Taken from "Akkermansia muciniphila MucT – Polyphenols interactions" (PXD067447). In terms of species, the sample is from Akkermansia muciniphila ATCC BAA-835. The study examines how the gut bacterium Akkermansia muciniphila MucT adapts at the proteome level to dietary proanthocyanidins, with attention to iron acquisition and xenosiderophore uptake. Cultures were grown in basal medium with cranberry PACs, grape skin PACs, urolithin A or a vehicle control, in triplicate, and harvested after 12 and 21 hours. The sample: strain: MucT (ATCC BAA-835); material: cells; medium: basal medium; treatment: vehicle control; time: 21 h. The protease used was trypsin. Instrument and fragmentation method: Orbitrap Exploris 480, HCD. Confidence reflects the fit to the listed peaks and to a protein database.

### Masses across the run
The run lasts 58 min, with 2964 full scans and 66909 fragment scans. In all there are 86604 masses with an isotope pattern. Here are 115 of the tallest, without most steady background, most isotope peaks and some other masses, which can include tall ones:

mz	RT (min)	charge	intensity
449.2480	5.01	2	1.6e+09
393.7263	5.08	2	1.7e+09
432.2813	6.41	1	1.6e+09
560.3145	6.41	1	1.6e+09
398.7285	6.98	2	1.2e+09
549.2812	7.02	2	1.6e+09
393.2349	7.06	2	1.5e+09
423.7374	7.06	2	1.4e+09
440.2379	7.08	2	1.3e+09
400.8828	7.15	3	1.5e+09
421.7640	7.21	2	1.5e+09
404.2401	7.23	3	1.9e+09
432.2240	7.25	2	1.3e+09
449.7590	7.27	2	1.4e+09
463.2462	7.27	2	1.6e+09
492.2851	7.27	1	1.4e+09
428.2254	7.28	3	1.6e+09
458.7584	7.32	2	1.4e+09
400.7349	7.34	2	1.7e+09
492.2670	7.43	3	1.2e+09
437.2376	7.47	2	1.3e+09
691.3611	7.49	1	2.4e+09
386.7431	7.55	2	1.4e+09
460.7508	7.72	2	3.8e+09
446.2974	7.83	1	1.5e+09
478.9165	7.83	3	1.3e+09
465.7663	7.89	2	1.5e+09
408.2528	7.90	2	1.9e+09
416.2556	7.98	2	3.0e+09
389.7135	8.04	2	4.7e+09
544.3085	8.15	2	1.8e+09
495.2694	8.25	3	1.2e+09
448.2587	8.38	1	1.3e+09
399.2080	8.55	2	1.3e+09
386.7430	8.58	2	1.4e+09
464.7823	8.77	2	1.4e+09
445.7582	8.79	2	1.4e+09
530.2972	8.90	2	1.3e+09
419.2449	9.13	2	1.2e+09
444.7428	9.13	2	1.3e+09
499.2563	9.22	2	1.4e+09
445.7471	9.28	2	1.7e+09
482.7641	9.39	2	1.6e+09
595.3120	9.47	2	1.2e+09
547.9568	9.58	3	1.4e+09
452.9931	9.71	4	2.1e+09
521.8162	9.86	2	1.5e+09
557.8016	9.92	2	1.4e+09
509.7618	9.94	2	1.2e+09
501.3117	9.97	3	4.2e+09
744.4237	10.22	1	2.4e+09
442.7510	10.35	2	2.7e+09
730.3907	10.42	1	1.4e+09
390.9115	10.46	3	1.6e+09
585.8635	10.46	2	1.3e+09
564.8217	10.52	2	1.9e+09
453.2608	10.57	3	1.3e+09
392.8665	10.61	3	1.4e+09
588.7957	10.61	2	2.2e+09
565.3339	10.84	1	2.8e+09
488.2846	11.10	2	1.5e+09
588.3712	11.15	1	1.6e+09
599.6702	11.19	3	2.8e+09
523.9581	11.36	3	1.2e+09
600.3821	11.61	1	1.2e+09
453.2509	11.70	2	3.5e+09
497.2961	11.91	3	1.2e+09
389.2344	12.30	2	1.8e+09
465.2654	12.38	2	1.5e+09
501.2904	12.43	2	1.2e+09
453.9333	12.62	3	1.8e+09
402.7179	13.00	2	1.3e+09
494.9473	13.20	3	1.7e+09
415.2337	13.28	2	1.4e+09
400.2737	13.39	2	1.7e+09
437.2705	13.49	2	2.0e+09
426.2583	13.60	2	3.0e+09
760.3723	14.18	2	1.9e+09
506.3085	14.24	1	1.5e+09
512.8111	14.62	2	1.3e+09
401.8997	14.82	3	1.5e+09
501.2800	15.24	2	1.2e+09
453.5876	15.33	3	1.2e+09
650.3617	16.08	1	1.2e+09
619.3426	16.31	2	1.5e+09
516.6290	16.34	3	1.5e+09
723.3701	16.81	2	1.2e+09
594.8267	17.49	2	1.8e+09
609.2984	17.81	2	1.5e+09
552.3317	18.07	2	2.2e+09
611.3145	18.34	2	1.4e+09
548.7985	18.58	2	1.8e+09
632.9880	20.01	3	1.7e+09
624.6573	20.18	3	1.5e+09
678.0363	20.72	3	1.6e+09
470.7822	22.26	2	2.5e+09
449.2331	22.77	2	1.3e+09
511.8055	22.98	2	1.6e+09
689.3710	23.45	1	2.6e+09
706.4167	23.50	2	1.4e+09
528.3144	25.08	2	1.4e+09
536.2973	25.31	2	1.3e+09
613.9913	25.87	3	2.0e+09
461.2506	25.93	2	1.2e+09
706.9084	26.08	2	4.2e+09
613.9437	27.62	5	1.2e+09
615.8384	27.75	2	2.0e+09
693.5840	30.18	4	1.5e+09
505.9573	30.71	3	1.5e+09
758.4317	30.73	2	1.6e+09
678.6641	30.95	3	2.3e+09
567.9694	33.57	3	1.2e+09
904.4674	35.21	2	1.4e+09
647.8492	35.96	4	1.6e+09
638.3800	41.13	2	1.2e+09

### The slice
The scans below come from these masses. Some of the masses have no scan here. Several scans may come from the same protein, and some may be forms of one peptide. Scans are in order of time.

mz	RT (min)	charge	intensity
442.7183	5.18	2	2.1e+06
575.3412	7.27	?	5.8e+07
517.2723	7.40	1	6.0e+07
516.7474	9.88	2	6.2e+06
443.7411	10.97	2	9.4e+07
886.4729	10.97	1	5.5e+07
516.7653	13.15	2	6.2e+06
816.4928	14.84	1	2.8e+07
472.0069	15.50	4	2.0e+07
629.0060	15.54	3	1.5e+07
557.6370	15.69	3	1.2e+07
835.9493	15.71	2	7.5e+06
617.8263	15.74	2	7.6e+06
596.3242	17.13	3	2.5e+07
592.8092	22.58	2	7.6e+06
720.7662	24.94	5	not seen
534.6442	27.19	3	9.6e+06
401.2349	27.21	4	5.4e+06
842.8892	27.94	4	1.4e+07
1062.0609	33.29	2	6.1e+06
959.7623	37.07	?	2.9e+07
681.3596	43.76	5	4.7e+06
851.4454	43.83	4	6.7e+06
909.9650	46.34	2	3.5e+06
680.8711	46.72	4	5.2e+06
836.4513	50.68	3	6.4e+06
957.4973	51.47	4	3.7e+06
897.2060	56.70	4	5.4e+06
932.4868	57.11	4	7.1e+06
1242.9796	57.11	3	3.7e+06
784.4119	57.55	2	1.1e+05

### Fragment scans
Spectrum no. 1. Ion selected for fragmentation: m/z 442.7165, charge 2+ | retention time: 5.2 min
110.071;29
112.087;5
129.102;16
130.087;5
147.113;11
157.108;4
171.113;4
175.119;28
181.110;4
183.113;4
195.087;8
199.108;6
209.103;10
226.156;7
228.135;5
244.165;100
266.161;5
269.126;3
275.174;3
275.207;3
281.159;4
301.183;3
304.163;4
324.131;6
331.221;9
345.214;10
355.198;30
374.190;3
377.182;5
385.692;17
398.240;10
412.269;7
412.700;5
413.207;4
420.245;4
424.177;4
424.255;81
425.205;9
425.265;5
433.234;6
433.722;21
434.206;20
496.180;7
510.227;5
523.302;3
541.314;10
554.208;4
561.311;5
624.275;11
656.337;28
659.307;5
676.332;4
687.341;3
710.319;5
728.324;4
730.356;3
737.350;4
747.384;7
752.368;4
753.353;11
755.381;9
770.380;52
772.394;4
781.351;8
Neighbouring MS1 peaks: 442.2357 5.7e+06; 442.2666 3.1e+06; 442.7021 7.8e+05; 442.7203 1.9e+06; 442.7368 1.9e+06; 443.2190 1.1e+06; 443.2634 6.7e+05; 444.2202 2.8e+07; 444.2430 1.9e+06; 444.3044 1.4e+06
Peak assignments: 110.071 is immonium H; 112.087 is immonium R-NH3; 157.108 is y1-H2O; 175.119 is y1; 181.110 is a2; 209.103 is b2; 281.159 is y4++; 324.131 is b3; 331.221 is y2; 374.190 is y6++; 433.722 is precursor-H2O++; 434.206 is precursor-NH3++; 561.311 is y4; 659.307 is y5-NH3; 676.332 is y5; 710.319 is b6; 730.356 is y6-NH3; 747.384 is y6
Suggested sequence: HADTERR
Reliability: 90%
From: 1,4-dihydroxy-2-naphthoate octaprenyltransferase (menA, B2UL43)

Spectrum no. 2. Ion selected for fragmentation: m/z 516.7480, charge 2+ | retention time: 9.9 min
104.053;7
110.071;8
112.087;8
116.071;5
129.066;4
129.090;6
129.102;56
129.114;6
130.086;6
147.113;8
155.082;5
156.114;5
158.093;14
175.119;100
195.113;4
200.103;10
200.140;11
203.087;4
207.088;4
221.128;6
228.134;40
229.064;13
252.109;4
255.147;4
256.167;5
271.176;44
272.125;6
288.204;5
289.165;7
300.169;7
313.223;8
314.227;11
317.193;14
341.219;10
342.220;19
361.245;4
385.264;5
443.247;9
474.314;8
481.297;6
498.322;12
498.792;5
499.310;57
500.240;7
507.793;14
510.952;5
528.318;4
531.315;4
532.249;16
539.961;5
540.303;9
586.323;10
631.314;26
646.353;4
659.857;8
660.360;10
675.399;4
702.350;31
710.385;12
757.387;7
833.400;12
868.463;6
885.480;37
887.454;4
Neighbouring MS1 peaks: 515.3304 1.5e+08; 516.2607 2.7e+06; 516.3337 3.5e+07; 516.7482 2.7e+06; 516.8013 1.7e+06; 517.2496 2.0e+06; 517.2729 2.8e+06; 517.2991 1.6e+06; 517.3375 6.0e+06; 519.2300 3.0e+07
Peak assignments: 104.053 is immonium M; 112.087 is immonium R-NH3; 129.066 is b2; 129.114 is immonium R; 158.093 is y1-NH3; 175.119 is y1; 200.103 is b3; 289.165 is y3; 532.249 is y5; 631.314 is y6; 702.350 is y7; 833.400 is y8
Suggested sequence: AGAMAVQDGGR
Reliability: 99%
From: Cytochrome c assembly protein (Amuc_2071, B2UPA9)

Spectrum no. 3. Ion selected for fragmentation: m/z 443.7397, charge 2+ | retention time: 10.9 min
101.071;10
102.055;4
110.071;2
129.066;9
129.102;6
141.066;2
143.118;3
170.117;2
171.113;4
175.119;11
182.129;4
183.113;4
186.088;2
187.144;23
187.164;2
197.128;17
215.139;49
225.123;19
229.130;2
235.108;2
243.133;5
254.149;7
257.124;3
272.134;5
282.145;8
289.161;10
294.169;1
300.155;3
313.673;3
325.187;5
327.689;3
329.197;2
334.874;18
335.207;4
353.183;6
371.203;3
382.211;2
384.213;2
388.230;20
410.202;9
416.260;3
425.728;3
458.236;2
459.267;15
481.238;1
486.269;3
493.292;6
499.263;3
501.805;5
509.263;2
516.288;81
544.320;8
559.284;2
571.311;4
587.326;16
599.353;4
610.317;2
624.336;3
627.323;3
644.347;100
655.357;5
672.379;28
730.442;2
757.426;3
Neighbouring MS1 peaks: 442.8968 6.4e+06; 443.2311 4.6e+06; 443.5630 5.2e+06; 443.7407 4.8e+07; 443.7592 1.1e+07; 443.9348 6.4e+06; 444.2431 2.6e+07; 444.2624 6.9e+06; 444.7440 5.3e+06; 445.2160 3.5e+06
Peak assignments: 101.071 is GA-CO internal; 102.055 is a1; 129.066 is GA internal; 143.118 is LG-CO internal; 171.113 is LG internal; 175.119 is y1; 186.088 is GAG internal; 215.139 is a2; 225.123 is b2-H2O; 243.133 is b2; 257.124 is GAGA internal; 272.134 is y2-NH3; 282.145 is b3-H2O; 289.161 is y2; 294.169 is y6++; 300.155 is b3; 353.183 is b4-H2O; 371.203 is y3-NH3; 388.230 is y3; 410.202 is b5-H2O; 459.267 is y4; 481.238 is b6-H2O; 499.263 is y5-NH3; 516.288 is y5; 587.326 is y6; 627.323 is y7-NH3; 644.347 is y7; 757.426 is y8
Suggested sequence: ELGAGAVNR
Reliability: 99%
From: Uncharacterized protein (Amuc_2023, B2UP62)

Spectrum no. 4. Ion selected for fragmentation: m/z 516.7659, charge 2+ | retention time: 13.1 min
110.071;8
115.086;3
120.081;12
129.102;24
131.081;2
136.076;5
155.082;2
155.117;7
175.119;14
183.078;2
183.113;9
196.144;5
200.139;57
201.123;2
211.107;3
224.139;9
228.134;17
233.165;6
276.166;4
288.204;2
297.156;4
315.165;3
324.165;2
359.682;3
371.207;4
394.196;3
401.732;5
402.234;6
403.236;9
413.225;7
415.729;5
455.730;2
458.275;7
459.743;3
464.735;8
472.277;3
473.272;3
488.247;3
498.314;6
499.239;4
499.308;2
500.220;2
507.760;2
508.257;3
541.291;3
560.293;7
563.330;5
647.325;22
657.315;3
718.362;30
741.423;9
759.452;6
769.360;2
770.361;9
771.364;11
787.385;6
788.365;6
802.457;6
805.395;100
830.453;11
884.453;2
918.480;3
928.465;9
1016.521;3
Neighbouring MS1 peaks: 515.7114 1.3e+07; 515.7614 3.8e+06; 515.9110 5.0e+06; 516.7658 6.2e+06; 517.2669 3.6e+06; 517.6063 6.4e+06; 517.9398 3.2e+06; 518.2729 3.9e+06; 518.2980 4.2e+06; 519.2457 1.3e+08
Peak assignments: 110.071 is immonium H; 120.081 is immonium F; 175.119 is y1; 183.113 is LS-H2O internal; 200.139 is a2; 201.123 is LS internal; 211.107 is b2-NH3; 228.134 is b2; 276.166 is y2; 297.156 is b3-H2O; 315.165 is b3; 324.165 is y5++; 359.682 is y6++; 394.196 is y7-H2O++; 413.225 is y3; 459.743 is y8++; 507.760 is precursor-H2O++; 560.293 is y4; 647.325 is y5; 718.362 is y6; 787.385 is y7-H2O; 788.365 is y7-NH3; 805.395 is y7; 918.480 is y8
Suggested sequence: NLSASFHTR
Reliability: 99%
From: Oligopeptide/dipeptide ABC transporter, ATPase subunit (Amuc_0320, B2UMV6)

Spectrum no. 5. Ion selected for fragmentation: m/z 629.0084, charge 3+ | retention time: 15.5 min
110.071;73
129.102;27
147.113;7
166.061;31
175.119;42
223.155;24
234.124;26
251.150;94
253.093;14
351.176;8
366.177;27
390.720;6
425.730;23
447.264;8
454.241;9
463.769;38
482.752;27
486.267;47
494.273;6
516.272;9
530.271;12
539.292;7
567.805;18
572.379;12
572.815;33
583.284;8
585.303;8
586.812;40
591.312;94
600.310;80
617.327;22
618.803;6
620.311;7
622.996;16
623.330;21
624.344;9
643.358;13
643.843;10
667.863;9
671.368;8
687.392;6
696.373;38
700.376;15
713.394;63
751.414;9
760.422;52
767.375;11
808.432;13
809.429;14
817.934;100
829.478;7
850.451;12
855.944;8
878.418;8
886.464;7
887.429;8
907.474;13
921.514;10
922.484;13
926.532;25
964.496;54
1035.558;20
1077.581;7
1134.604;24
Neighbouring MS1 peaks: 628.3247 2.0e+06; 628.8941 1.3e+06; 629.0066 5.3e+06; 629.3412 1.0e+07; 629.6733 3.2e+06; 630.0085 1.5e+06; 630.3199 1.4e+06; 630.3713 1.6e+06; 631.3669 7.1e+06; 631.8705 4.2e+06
Peak assignments: 110.071 is immonium H; 175.119 is y1; 223.155 is a2; 251.150 is b2; 253.093 is HD internal; 366.177 is b3; 425.730 is y7++; 454.241 is y8++; 482.752 is y9++; 486.267 is y4; 494.273 is b4; 539.292 is y10++; 567.805 is y11++; 583.284 is y5-NH3; 586.812 is b12++; 591.312 is y17+++; 600.310 is y5; 620.311 is b6-H2O; 622.996 is precursor-H2O+++; 623.330 is precursor-NH3+++; 624.344 is y12++; 643.358 is b13++; 667.863 is y13++; 696.373 is y14++; 700.376 is b14++; 713.394 is y6; 751.414 is b7; 760.422 is y15++; 808.432 is b8; 817.934 is y16++; 850.451 is y7; 855.944 is b17++; 886.464 is y17++; 907.474 is y8; 921.514 is b9; 964.496 is y9; 1035.558 is b11; 1077.581 is y10; 1134.604 is y11
Suggested sequence: LHDKGSIGIGGHINPVDR
Reliability: 99%
From: Phosphoesterase (Amuc_2046, B2UP85)

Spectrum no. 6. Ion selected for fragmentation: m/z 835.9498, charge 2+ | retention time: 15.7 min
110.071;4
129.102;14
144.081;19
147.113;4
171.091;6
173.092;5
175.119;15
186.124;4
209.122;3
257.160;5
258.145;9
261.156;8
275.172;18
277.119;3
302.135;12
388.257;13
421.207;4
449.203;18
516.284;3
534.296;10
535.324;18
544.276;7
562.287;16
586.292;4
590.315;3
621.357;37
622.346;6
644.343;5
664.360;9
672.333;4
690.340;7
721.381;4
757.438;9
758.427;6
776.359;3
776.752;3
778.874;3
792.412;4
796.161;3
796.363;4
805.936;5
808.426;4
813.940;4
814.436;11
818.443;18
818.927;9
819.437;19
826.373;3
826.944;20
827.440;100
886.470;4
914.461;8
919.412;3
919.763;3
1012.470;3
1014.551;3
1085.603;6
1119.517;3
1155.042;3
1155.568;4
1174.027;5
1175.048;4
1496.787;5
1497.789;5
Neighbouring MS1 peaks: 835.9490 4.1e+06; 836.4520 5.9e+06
Against scan 3, the neutral mass is about 784.42 Da heavier. Shared peaks include that scan's y1, y5, y7 and y8.
Peak assignments: 175.119 is y1; 186.124 is a2; 516.284 is y5; 534.296 is y11-H2O++; 586.292 is b5; 621.357 is y12++; 644.343 is y7; 757.438 is y8; 826.944 is precursor-H2O++; 827.440 is precursor-NH3++; 886.470 is y9; 914.461 is b8; 1014.551 is y10; 1085.603 is y11; 1496.787 is b15; 1497.789 is b15 13C
Suggested sequence: NVTDRAKELGAGAVNR
Reliability: 99%
From: Uncharacterized protein (Amuc_2023, B2UP62)

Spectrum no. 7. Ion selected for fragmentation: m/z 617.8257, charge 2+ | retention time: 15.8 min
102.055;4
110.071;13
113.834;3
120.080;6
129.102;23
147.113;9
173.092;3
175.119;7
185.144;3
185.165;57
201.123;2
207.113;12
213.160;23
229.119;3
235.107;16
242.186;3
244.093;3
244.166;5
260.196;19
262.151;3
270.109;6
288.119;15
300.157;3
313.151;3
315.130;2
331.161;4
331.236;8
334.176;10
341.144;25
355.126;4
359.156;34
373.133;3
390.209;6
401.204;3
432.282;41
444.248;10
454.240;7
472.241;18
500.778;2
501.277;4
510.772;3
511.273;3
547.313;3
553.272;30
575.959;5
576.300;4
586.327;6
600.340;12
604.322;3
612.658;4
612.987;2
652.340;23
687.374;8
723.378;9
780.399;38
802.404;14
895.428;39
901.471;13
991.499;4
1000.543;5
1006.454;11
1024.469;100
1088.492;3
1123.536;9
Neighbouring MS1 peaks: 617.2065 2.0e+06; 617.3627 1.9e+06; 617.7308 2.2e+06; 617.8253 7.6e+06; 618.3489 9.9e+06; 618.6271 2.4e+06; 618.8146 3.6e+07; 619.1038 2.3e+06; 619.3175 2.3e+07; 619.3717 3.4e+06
Peak assignments: 102.055 is immonium E; 120.080 is immonium F; 175.119 is y1; 207.113 is a2; 235.107 is b2; 334.176 is b3; 500.778 is y9++; 586.327 is y5; 687.374 is y6; 802.404 is y7; 901.471 is y8; 1000.543 is y9
Suggested sequence: SFVVDTPEGKR
Reliability: 90%
From: Cytochrome c assembly protein (Amuc_2071, B2UPA9)
Probable co-eluting peptide: LVEDGAVYQSR [z=2] - 213.160 is b2; 262.151 is y2; 390.209 is y3; 553.272 is y4; 652.340 is y5; 723.378 is y6; 780.399 is y7; 895.428 is y8; 1024.469 is y9; 1123.536 is y10

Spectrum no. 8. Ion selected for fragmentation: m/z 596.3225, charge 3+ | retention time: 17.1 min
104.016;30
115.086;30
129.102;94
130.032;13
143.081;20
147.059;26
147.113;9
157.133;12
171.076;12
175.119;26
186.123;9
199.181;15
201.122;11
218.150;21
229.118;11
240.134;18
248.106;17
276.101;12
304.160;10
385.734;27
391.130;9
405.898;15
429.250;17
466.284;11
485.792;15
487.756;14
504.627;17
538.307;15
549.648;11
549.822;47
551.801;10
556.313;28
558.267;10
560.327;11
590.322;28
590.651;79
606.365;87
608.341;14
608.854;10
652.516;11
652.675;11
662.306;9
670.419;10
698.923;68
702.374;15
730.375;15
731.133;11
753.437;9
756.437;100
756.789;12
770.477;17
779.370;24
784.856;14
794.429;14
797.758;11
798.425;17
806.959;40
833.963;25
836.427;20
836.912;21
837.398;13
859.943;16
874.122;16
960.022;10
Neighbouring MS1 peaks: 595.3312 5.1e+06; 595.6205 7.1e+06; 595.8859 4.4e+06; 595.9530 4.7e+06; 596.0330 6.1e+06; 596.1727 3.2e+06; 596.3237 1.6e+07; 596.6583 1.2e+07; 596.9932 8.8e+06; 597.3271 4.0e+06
Peak assignments: -
Suggested sequence: unassigned

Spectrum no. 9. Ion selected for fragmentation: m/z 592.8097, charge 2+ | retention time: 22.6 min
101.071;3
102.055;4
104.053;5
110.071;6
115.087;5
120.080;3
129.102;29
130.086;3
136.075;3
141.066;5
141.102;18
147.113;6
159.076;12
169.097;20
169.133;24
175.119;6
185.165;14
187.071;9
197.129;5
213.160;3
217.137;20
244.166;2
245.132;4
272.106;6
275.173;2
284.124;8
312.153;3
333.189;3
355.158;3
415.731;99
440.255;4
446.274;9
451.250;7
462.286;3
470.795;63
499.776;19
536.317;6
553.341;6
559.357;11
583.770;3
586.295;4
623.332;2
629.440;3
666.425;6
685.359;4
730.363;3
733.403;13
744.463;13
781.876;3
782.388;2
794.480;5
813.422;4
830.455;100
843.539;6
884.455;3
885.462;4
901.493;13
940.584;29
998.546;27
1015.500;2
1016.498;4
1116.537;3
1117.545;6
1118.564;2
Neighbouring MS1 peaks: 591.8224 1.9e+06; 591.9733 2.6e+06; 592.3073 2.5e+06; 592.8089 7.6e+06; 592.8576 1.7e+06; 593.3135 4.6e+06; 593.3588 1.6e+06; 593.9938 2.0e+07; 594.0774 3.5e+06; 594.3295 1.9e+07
Peak assignments: 102.055 is immonium E; 141.102 is PA-CO internal; 159.076 is a2; 169.097 is PA internal; 175.119 is y1; 187.071 is b2; 272.106 is PC(pam) internal; 284.124 is b3; 333.189 is y3; 355.158 is b4; 415.731 is y7++; 446.274 is y4; 451.250 is y8++; 499.776 is y9++; 559.357 is y5; 733.403 is y6; 813.422 is y7-NH3; 830.455 is y7; 901.493 is y8; 998.546 is y9
Suggested sequence: GEPAPC(pam)ILTGR
Reliability: 90%
From: Proline--tRNA ligase (proS, B2UL92)

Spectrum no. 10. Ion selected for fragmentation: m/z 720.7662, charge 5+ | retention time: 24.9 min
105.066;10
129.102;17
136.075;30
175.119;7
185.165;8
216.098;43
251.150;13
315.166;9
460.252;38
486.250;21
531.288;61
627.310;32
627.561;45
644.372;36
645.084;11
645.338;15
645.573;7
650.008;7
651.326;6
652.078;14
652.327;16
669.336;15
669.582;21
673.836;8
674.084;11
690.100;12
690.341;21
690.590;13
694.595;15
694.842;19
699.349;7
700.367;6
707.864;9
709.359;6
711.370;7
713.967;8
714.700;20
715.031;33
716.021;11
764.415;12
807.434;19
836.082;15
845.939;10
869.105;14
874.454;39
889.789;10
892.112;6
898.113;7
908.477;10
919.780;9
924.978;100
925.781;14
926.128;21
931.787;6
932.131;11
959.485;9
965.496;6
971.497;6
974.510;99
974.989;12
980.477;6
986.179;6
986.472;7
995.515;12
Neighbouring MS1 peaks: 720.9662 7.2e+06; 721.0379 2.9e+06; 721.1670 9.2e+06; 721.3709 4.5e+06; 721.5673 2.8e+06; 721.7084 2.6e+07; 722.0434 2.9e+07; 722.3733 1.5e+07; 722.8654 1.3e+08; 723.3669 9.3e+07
Against scan 5, the neutral mass is about 1714.79 Da heavier. Shared peaks include that scan's b2, b14++ and y1.
Peak assignments: 136.075 is immonium Y; 175.119 is y1; 251.150 is b2; 315.166 is GSIG internal; 460.252 is y4; 531.288 is y5; 644.372 is y6; 700.367 is b14++; 807.434 is y7; 836.082 is b24+++; 869.105 is b25+++; 898.113 is b26+++; 908.477 is y8; 931.787 is b27+++; 995.515 is y9
Suggested sequence: LHDKGSIGIGGHINPVDRQSGHDDVSTYLAGVER
Reliability: 90%
From: Phosphoesterase (Amuc_2046, B2UP85)

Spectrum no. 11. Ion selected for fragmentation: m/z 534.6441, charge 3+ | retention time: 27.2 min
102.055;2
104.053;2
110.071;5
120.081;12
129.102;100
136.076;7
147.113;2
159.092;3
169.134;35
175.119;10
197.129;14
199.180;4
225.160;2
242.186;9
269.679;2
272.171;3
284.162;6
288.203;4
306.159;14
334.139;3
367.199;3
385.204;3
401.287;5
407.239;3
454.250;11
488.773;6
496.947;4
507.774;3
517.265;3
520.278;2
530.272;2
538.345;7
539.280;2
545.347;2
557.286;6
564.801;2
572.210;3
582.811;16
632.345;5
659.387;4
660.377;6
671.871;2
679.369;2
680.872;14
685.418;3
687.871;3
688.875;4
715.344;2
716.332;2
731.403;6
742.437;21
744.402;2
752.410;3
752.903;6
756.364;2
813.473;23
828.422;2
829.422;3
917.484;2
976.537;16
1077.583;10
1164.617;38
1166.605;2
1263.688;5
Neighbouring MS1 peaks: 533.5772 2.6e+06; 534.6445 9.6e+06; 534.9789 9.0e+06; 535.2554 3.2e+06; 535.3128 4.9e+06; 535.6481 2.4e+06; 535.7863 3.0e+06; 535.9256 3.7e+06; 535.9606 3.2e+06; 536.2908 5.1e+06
Peak assignments: 110.071 is immonium H; 120.081 is immonium F; 136.076 is immonium Y; 169.134 is PV-CO internal; 175.119 is y1; 197.129 is PV internal; 225.160 is b2-NH3; 242.186 is b2; 269.679 is y4++; 284.162 is PVS internal; 288.203 is y2; 401.287 is y3; 407.239 is y7++; 454.250 is y12+++; 488.773 is y8++; 496.947 is y13+++; 538.345 is y4; 582.811 is y10++; 632.345 is y11++; 671.871 is y12-H2O++; 680.872 is y12++; 685.418 is y5; 742.437 is y6; 813.473 is y7; 976.537 is y8; 1077.583 is y9; 1164.617 is y10; 1263.688 is y11
Suggested sequence: LKPVSTYAGFHLLR
Reliability: 99%
From: Cytochrome c assembly protein (Amuc_2071, B2UPA9)

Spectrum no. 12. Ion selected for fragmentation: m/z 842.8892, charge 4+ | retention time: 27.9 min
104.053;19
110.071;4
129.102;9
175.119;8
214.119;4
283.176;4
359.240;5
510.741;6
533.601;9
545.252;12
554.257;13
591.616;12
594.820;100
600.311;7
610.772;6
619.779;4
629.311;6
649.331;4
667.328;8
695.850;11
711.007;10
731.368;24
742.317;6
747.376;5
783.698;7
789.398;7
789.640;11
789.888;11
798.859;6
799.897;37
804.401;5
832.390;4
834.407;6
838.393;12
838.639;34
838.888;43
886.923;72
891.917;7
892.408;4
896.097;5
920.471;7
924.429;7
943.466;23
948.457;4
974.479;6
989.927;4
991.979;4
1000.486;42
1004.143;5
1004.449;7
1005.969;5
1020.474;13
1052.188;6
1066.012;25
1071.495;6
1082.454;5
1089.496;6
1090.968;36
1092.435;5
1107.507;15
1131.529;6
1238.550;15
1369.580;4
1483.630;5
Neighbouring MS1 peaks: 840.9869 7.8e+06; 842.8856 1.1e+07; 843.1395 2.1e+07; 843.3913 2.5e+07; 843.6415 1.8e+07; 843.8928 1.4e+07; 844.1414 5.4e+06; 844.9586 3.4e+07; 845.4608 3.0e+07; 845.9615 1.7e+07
Peak assignments: -
Suggested sequence: unassigned

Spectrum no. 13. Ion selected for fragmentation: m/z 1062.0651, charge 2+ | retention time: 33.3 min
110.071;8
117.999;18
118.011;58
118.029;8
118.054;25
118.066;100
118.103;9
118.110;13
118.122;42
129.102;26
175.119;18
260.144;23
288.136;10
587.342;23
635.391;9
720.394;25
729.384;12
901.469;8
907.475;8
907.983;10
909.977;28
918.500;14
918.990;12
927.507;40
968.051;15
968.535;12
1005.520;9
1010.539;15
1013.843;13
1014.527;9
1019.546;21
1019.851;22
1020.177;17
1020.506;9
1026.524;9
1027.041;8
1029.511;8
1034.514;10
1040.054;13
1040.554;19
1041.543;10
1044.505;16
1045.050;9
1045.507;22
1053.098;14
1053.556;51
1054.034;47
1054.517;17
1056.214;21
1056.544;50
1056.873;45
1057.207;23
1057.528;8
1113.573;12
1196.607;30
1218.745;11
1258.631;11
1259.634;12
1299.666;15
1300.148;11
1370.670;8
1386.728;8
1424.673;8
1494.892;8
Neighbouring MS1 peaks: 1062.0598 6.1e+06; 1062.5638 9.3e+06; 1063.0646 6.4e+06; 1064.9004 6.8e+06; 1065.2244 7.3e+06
Peak assignments: 175.119 is y1; 260.144 is a2; 288.136 is b2; 720.394 is y14++; 909.977 is y18-NH3++; 918.500 is y18++; 927.507 is y9; 1010.539 is b9; 1053.556 is precursor-NH3++; 1056.544 is y10; 1113.573 is y11; 1196.607 is b11
Suggested sequence: C(pam)IPLGELGRGEPAPCILTGR
Reliability: 40%
From: Proline--tRNA ligase (proS, B2UL92), if the peptide is right

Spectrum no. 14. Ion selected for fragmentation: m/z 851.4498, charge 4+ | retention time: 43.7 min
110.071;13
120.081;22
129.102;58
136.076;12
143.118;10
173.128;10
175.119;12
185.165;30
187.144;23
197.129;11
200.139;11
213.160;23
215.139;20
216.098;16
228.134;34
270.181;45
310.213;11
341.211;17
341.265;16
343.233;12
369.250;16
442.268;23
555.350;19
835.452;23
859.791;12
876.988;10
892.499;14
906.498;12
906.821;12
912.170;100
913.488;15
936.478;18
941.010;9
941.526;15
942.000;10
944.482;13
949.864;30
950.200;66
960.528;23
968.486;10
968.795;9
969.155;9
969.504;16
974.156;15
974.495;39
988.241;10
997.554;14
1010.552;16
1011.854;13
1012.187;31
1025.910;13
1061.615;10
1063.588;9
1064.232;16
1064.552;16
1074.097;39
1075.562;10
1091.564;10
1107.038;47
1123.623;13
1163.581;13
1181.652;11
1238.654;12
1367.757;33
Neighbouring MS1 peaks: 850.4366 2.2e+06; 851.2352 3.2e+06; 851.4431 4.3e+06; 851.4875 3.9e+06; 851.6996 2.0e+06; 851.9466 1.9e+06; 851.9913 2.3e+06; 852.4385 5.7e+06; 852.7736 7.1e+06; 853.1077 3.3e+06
Peak assignments: 110.071 is immonium H; 120.081 is immonium F; 175.119 is y1; 185.165 is a2; 213.160 is b2; 228.134 is VGA internal; 270.181 is b3; 369.250 is b4; 835.452 is y14++; 859.791 is y23+++; 936.478 is y25+++; 960.528 is y16++; 974.495 is y26+++; 1012.187 is y27+++; 1074.097 is y19++; 1123.623 is y20++; 1238.654 is y22++
Suggested sequence: VLGVINDDTN(deam)DVGAVHLGIVHLFELDTDRVR
Reliability: 60%
Also possible: VLGVINDDTNDVGAVHLGIVHLFELDTDRVR as its M+1 isotope (15%); VLGVIN(deam)DDTNDVGAVHLGIVHLFELDTDRVR (10%)
From: Phosphoesterase (Amuc_2046, B2UP85)

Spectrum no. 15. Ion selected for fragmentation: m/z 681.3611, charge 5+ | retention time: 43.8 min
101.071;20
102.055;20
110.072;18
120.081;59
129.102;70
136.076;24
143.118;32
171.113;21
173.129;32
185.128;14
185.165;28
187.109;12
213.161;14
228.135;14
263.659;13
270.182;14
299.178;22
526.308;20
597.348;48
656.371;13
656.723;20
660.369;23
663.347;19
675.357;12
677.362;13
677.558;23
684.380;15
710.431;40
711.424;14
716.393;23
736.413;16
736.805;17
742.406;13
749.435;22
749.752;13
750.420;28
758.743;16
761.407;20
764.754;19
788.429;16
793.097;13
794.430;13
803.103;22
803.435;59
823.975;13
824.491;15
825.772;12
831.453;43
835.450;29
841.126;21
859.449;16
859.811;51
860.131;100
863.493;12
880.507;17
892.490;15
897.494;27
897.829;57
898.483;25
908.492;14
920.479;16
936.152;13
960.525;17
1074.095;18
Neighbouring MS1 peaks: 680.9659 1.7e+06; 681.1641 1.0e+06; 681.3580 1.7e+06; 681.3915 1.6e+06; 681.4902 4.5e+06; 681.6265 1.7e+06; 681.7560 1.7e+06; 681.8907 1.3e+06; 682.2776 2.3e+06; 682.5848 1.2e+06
Peak assignments: 102.055 is immonium E; 110.072 is immonium H; 120.081 is immonium F; 185.165 is a2; 213.161 is b2; 270.182 is b3; 677.558 is precursor-H2O^5; 716.393 is y19+++; 825.772 is y22+++; 835.450 is y14++; 859.449 is y23+++; 936.152 is y25+++; 960.525 is y16++; 1074.095 is y19++
Suggested sequence: VLGVINDDTNDVGAVHLGIVHLFELDTDRVR as its M+1 isotope
Reliability: 30%
Also possible: VLGVIN(deam)DDTNDVGAVHLGIVHLFELDTDRVR (30%); VLGVINDDTN(deam)DVGAVHLGIVHLFELDTDRVR (25%)
A deamidated peptide is hard to tell from a heavier isotope of the unmodified one.
From: Phosphoesterase (Amuc_2046, B2UP85)

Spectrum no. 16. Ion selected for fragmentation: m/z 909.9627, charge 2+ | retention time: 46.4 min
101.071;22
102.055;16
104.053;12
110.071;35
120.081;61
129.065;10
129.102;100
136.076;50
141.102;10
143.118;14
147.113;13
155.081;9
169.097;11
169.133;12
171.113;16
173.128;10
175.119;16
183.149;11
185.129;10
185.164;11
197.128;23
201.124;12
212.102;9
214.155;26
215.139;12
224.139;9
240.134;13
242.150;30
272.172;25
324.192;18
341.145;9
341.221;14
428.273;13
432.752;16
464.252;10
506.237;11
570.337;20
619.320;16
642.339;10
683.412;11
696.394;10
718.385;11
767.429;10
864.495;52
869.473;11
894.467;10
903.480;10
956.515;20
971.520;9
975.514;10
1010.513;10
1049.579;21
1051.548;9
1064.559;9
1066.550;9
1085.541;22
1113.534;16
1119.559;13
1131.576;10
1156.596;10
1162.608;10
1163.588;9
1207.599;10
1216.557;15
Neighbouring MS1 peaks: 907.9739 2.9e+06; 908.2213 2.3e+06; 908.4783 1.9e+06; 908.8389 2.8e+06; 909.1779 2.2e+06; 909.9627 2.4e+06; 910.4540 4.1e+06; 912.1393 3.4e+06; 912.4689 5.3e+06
Peak assignments: -
Suggested sequence: no confident match

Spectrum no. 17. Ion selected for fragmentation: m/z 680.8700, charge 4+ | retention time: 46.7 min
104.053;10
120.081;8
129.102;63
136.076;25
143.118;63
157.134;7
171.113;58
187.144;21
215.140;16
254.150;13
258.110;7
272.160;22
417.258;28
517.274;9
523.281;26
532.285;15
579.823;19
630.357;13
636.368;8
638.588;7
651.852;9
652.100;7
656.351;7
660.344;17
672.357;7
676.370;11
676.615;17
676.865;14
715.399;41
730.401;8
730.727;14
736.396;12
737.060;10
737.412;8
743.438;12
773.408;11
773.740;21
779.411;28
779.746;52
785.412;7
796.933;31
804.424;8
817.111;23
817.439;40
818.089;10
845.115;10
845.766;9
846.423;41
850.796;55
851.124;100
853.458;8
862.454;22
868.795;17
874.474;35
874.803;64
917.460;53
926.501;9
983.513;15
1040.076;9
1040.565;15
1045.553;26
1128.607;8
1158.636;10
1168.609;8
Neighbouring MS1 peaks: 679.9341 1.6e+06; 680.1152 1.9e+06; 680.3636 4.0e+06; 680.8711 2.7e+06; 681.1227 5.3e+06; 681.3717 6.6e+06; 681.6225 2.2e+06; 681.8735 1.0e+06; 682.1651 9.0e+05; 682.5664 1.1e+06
Peak assignments: 104.053 is immonium M; 136.076 is immonium Y; 143.118 is a2; 171.113 is b2; 187.144 is TL-CO internal; 215.140 is TL internal; 254.150 is b3-H2O; 258.110 is EQ internal; 272.160 is b3; 417.258 is y4; 523.281 is y9++; 532.285 is y5; 579.823 is y10++; 636.368 is y11++; 660.344 is y6; 676.370 is precursor-H2O++++; 676.615 is precursor-NH3++++; 676.865 is precursor-NH3++++ 13C; 715.399 is y13++; 730.401 is b19+++; 736.396 is y19+++; 737.412 is b7-H2O; 773.408 is b14-NH3++; 779.411 is y20+++; 779.746 is y20+++ 13C; 796.933 is y14++; 817.111 is y21+++; 817.439 is y21+++ 13C; 846.423 is y7; 850.796 is y22+++; 851.124 is y22+++ 13C; 853.458 is y15-H2O++; 862.454 is y15++; 874.474 is y23+++; 874.803 is y23+++ 13C; 917.460 is y8; 926.501 is y16++; 983.513 is y17++; 1040.076 is y18++; 1045.553 is y9; 1128.607 is b10; 1158.636 is y10; 1168.609 is y20++
Suggested sequence: VATLEQLNKMYASLLKAWQDGKGR
Reliability: 99%
From: Uncharacterized protein (Amuc_2023, B2UP62)

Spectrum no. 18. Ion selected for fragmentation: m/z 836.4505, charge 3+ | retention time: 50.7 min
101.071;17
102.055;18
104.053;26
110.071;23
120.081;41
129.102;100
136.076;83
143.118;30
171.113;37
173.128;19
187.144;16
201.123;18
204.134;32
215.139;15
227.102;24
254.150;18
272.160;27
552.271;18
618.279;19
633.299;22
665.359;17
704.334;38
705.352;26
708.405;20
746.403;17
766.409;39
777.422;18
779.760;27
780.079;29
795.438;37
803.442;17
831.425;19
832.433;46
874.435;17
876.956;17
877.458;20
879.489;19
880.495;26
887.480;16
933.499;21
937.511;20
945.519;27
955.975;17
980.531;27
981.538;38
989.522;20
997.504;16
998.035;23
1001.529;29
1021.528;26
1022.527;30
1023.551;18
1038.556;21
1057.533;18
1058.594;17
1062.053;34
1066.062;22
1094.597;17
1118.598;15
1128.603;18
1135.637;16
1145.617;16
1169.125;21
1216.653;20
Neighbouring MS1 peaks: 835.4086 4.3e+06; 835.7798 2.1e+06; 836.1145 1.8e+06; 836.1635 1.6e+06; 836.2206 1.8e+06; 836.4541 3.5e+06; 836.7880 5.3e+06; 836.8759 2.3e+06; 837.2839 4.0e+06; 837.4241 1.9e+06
Compared with scan 17, this peptide measures about 213.12 Da lighter. Recurring here: scan 17's b2, b3 and b10. Shifted by that mass: scan 17's y4 to 204.134 (y2 here), y7 to 633.299 (y5 here), y8 to 704.334 (y6 here), y9 to 832.433 (y7 here), y10 to 945.519 (y8 here).
Peak assignments: 101.071 is immonium Q; 102.055 is immonium E; 104.053 is immonium M; 129.102 is y1-H2O; 136.076 is immonium Y; 143.118 is a2; 171.113 is b2; 204.134 is y2; 254.150 is b3-H2O; 272.160 is b3; 633.299 is y5; 704.334 is y6; 832.433 is y7; 876.956 is y15++; 877.458 is y15++ 13C; 933.499 is y16++; 945.519 is y8; 980.531 is b9-NH3; 1058.594 is y9; 1062.053 is y18++; 1118.598 is y19++; 1128.603 is b10; 1145.617 is y10; 1169.125 is y20++; 1216.653 is y11
Suggested sequence: VATLEQLNKMYASLLKAWQDGK
Reliability: 99%
From: Uncharacterized protein (Amuc_2023, B2UP62)

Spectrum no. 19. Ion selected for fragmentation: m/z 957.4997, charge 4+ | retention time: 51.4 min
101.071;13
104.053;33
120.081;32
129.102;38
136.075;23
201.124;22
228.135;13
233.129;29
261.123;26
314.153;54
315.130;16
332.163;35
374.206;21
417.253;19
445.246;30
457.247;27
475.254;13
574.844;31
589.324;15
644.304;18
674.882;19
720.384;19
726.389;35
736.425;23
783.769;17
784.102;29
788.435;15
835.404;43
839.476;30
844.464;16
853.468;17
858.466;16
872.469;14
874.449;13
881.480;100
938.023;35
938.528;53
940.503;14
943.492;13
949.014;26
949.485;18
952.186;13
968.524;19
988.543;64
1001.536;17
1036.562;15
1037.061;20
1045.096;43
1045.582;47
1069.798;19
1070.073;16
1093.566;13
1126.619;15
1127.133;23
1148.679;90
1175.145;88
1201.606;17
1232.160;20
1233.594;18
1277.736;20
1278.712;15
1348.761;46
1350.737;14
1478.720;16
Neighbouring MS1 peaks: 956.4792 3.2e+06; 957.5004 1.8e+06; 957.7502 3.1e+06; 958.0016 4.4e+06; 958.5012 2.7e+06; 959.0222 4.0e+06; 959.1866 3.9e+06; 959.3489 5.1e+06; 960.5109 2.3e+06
Peak assignments: 101.071 is immonium Q; 104.053 is immonium M; 120.081 is immonium F; 129.102 is y1-H2O; 136.075 is immonium Y; 201.124 is b2; 228.135 is LN internal; 233.129 is PY-CO internal; 261.123 is PY internal; 314.153 is b3-H2O; 315.130 is GEQ internal; 332.163 is b3; 374.206 is PYL internal; 417.253 is a4; 445.246 is b4; 475.254 is PYLT internal; 574.844 is y11++; 589.324 is y6; 674.882 is y13++; 720.384 is b6; 726.389 is y7; 783.769 is y22+++; 784.102 is y22+++ 13C; 788.435 is y15++; 835.404 is b7; 839.476 is y8; 844.464 is y16-NH3++; 872.469 is y17-H2O++; 881.480 is y17++; 938.023 is y18++; 938.528 is y9; 988.543 is y19++; 1036.562 is y29+++; 1045.096 is y20++; 1126.619 is y21++; 1148.679 is y11; 1175.145 is y22++; 1232.160 is y23++; 1277.736 is y12; 1348.761 is y13; 1478.720 is b13
Suggested sequence: ISMIFQDPMTSLNPYLTIGEQVAEPLVIHEGAGKK
Reliability: 99%
From: Oligopeptide/dipeptide ABC transporter, ATPase subunit (Amuc_0320, B2UMV6)

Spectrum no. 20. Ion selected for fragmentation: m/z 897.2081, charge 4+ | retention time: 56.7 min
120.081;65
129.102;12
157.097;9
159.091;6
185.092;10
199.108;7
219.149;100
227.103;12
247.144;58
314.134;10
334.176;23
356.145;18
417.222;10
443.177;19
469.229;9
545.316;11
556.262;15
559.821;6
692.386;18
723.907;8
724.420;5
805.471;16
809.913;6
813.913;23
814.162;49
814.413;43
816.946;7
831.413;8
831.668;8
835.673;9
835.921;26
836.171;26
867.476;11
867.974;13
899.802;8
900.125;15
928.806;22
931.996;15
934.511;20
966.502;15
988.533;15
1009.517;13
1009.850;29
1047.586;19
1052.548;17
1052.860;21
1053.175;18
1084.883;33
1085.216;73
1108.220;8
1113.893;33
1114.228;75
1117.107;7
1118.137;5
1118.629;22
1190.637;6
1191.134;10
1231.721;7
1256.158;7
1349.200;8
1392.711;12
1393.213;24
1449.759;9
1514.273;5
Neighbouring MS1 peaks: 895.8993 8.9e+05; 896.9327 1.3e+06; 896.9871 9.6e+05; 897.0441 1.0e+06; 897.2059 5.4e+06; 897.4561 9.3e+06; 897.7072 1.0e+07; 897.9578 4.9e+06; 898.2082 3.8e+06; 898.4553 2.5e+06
Peak assignments: 120.081 is immonium F; 157.097 is SP-CO internal; 159.091 is immonium W; 185.092 is SP internal; 199.108 is PE-CO internal; 219.149 is a2; 227.103 is PE internal; 247.144 is b2; 314.134 is SPE internal; 334.176 is b3; 356.145 is PEE internal; 417.222 is y4; 443.177 is SPEE internal; 469.229 is PEEL internal; 545.316 is y5; 556.262 is PEELS internal; 559.821 is y10++; 692.386 is y6; 723.907 is y13++; 805.471 is y7; 813.913 is y28++++; 814.162 is y28++++ 13C; 814.413 is y28++++ 13C2; 816.946 is y14++; 835.673 is y29++++; 835.921 is y29++++ 13C; 836.171 is y29++++ 13C2; 867.476 is y15++; 867.974 is y15++ 13C; 899.802 is y23+++; 928.806 is y24+++; 931.996 is y16++; 934.511 is y8; 966.502 is y25+++; 988.533 is y17++; 1009.517 is y26+++; 1009.850 is y26+++ 13C; 1047.586 is y9; 1084.883 is y28+++; 1085.216 is y28+++ 13C; 1113.893 is y29+++; 1114.228 is y29+++ 13C; 1117.107 is y19++; 1118.629 is y10; 1190.637 is y20++; 1191.134 is y20++ 13C; 1231.721 is y11; 1256.158 is y21++; 1349.200 is y23++; 1392.711 is y24++; 1393.213 is y24++ 13C
Suggested sequence: FVSPEELSGEMFEKLETWSQLALELFKNRGA
Reliability: 99%
From: Phosphoesterase (Amuc_2046, B2UP85)

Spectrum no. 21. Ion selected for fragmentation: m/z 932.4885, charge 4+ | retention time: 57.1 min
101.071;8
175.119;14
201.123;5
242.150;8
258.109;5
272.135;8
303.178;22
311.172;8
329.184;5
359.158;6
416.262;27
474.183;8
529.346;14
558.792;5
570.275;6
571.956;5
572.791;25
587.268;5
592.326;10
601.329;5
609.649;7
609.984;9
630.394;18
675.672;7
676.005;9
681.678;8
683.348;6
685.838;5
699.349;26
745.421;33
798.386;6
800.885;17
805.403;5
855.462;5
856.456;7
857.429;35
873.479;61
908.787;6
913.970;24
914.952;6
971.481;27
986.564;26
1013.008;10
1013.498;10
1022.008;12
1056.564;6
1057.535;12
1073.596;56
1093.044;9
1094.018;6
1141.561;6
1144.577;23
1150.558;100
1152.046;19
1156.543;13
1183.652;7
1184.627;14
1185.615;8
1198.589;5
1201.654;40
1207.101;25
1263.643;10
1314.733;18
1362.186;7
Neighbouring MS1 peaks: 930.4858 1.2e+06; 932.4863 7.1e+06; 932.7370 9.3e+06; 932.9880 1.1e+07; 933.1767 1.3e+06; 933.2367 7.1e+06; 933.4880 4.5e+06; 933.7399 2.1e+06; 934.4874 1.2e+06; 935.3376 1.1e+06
Peak assignments: 101.071 is immonium Q; 175.119 is y1; 201.123 is SI internal; 242.150 is LQ internal; 258.109 is AAD internal; 272.135 is b2; 303.178 is y2; 311.172 is LQS-H2O internal; 329.184 is LQS internal; 359.158 is DTAA internal; 416.262 is y3; 529.346 is y4; 570.275 is PETEL internal; 571.956 is b15+++; 572.791 is b10++; 592.326 is y10-H2O++; 601.329 is y10++; 609.649 is b16+++; 609.984 is b16+++ 13C; 630.394 is y5; 681.678 is b18+++; 685.838 is b12++; 745.421 is y6; 800.885 is b14++; 855.462 is y7-H2O; 856.456 is y7-NH3; 857.429 is b15++; 873.479 is y7; 913.970 is b16++; 971.481 is b17++; 986.564 is y8; 1013.008 is b18-H2O++; 1013.498 is b18-NH3++; 1022.008 is b18++; 1056.564 is y9-NH3; 1057.535 is b19++; 1073.596 is y9; 1093.044 is b20++; 1141.561 is b21-H2O++; 1144.577 is b10; 1150.558 is b21++; 1183.652 is y10-H2O; 1184.627 is y10-NH3; 1198.589 is b22-NH3++; 1201.654 is y10; 1207.101 is b22++; 1263.643 is b23++; 1314.733 is y11; 1362.186 is b25-H2O++
Suggested sequence: DRPANEKSFVPETELIDTAADILQSIQDTLLQR
Reliability: 99%
From: Proline--tRNA ligase (proS, B2UL92)

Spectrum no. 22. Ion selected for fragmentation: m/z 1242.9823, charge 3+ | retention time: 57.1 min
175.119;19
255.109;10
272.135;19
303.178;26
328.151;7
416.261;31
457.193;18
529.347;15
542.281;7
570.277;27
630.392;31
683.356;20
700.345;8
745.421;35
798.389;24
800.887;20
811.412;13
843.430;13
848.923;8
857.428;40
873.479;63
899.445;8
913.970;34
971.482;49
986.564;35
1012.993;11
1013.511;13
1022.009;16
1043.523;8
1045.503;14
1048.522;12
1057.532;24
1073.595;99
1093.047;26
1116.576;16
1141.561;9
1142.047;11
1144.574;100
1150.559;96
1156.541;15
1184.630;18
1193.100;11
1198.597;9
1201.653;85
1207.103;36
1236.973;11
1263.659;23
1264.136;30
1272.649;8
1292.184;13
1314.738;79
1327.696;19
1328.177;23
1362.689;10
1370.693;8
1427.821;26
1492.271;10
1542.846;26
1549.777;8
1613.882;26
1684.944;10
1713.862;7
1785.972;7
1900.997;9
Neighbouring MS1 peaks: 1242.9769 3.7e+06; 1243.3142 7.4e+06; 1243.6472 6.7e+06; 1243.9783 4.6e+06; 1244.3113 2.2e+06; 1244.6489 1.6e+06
The same neutral mass as scan 21, at another charge and at about the same time. The peaks in common include scan 21's y4, y5, y6, y7, y8, y9, y10 and y11.
Peak assignments: 175.119 is y1; 255.109 is b2-NH3; 272.135 is b2; 303.178 is y2; 328.151 is PET internal; 416.261 is y3; 457.193 is PETE internal; 529.347 is y4; 570.277 is PETEL internal; 630.392 is y5; 745.421 is y6; 800.887 is b14++; 811.412 is b7; 848.923 is b15-NH3++; 857.428 is b15++; 873.479 is y7; 913.970 is b16++; 971.482 is b17++; 986.564 is y8; 1012.993 is b18-H2O++; 1022.009 is b18++; 1045.503 is b9; 1048.522 is b19-H2O++; 1057.532 is b19++; 1073.595 is y9; 1093.047 is b20++; 1116.576 is a10; 1141.561 is b21-H2O++; 1142.047 is b21-NH3++; 1144.574 is b10; 1150.559 is b21++; 1184.630 is y10-NH3; 1198.597 is b22-NH3++; 1201.653 is y10; 1207.103 is b22++; 1236.973 is precursor-H2O+++; 1292.184 is y23++; 1314.738 is y11; 1362.689 is b25-NH3++; 1427.821 is y12; 1542.846 is y13; 1613.882 is y14; 1684.944 is y15; 1713.862 is b15; 1785.972 is y16; 1900.997 is y17
Suggested sequence: DRPANEKSFVPETELIDTAADILQSIQDTLLQR
Reliability: 99%
From: Proline--tRNA ligase (proS, B2UL92)

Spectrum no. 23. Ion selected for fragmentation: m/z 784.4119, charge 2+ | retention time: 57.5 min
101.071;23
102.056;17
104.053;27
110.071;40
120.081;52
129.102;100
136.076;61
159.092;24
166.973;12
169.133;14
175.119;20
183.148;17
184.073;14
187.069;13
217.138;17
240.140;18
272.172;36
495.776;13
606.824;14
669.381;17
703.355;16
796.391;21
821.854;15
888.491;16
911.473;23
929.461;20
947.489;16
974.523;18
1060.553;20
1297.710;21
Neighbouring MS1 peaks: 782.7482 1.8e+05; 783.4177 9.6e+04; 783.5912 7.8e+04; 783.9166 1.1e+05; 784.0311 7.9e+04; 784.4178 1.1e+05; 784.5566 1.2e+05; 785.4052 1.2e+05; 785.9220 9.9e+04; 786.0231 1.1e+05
Peak assignments: -
Suggested sequence: no peptide assigned

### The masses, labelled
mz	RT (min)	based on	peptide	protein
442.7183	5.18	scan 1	HADTERR	menA
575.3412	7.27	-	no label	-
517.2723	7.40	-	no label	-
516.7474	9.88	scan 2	AGAMAVQDGGR	Cytochrome c assembly protein (B2UPA9)
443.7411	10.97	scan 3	ELGAGAVNR	Uncharacterized protein (B2UP62)
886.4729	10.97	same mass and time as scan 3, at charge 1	ELGAGAVNR	Uncharacterized protein (B2UP62)
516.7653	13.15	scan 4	NLSASFHTR	Oligopeptide/dipeptide ABC transporter, ATPase subunit (B2UMV6)
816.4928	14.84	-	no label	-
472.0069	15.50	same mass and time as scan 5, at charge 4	LHDKGSIGIGGHINPVDR	Phosphoesterase (B2UP85)
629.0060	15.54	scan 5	LHDKGSIGIGGHINPVDR	Phosphoesterase (B2UP85)
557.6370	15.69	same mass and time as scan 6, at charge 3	NVTDRAKELGAGAVNR	Uncharacterized protein (B2UP62)
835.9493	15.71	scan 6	NVTDRAKELGAGAVNR	Uncharacterized protein (B2UP62)
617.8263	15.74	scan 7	SFVVDTPEGKR	Cytochrome c assembly protein (B2UPA9)
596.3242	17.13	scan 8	no label	-
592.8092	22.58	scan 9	GEPAPC(pam)ILTGR	proS
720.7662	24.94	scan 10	LHDKGSIGIGGHINPVDRQSGHDDVSTYLAGVER	Phosphoesterase (B2UP85)
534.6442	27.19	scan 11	LKPVSTYAGFHLLR	Cytochrome c assembly protein (B2UPA9)
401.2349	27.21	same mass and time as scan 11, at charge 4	LKPVSTYAGFHLLR	Cytochrome c assembly protein (B2UPA9)
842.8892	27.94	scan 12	no label	-
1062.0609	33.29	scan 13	C(pam)IPLGELGRGEPAPCILTGR (only a guess)	proS, if the peptide is right
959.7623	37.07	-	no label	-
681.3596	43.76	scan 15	VLGVINDDTNDVGAVHLGIVHLFELDTDRVR as its M+1 isotope (uncertain)	Phosphoesterase (B2UP85)
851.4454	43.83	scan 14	VLGVINDDTN(deam)DVGAVHLGIVHLFELDTDRVR (modification uncertain)	Phosphoesterase (B2UP85)
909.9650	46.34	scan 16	no label	-
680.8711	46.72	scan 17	VATLEQLNKMYASLLKAWQDGKGR	Uncharacterized protein (B2UP62)
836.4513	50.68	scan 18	VATLEQLNKMYASLLKAWQDGK	Uncharacterized protein (B2UP62)
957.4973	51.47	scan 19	ISMIFQDPMTSLNPYLTIGEQVAEPLVIHEGAGKK	Oligopeptide/dipeptide ABC transporter, ATPase subunit (B2UMV6)
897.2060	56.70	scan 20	FVSPEELSGEMFEKLETWSQLALELFKNRGA	Phosphoesterase (B2UP85)
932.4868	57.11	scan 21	DRPANEKSFVPETELIDTAADILQSIQDTLLQR	proS
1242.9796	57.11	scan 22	DRPANEKSFVPETELIDTAADILQSIQDTLLQR	proS
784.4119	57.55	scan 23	no label	-

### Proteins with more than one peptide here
- Scans 2, 7 and 11: 3 peptides of Cytochrome c assembly protein (Amuc_2071, B2UPA9). These scans cover residues 332-356 and 362-372 of its 883 residues.
- Scans 3, 6, 17 and 18: 4 peptides of Uncharacterized protein (Amuc_2023, B2UP62). These scans cover residues 105-120 and 146-169 of its 173 residues.
- Scans 4 and 19: 2 peptides of Oligopeptide/dipeptide ABC transporter, ATPase subunit (Amuc_0320, B2UMV6). These scans cover residues 6-14 and 90-124 of its 322 residues.
- Scans 5, 10, 14, 15 and 20: 4 peptides of Phosphoesterase (Amuc_2046, B2UP85). These scans cover residues 86-119, 135-165 and 176-206 of its 206 residues.
- Scans 9, 21 and 22: 2 peptides of Proline--tRNA ligase (proS, B2UL92). These scans cover residues 388-420 and 484-494 of its 506 residues. Scan 13 may belong here too.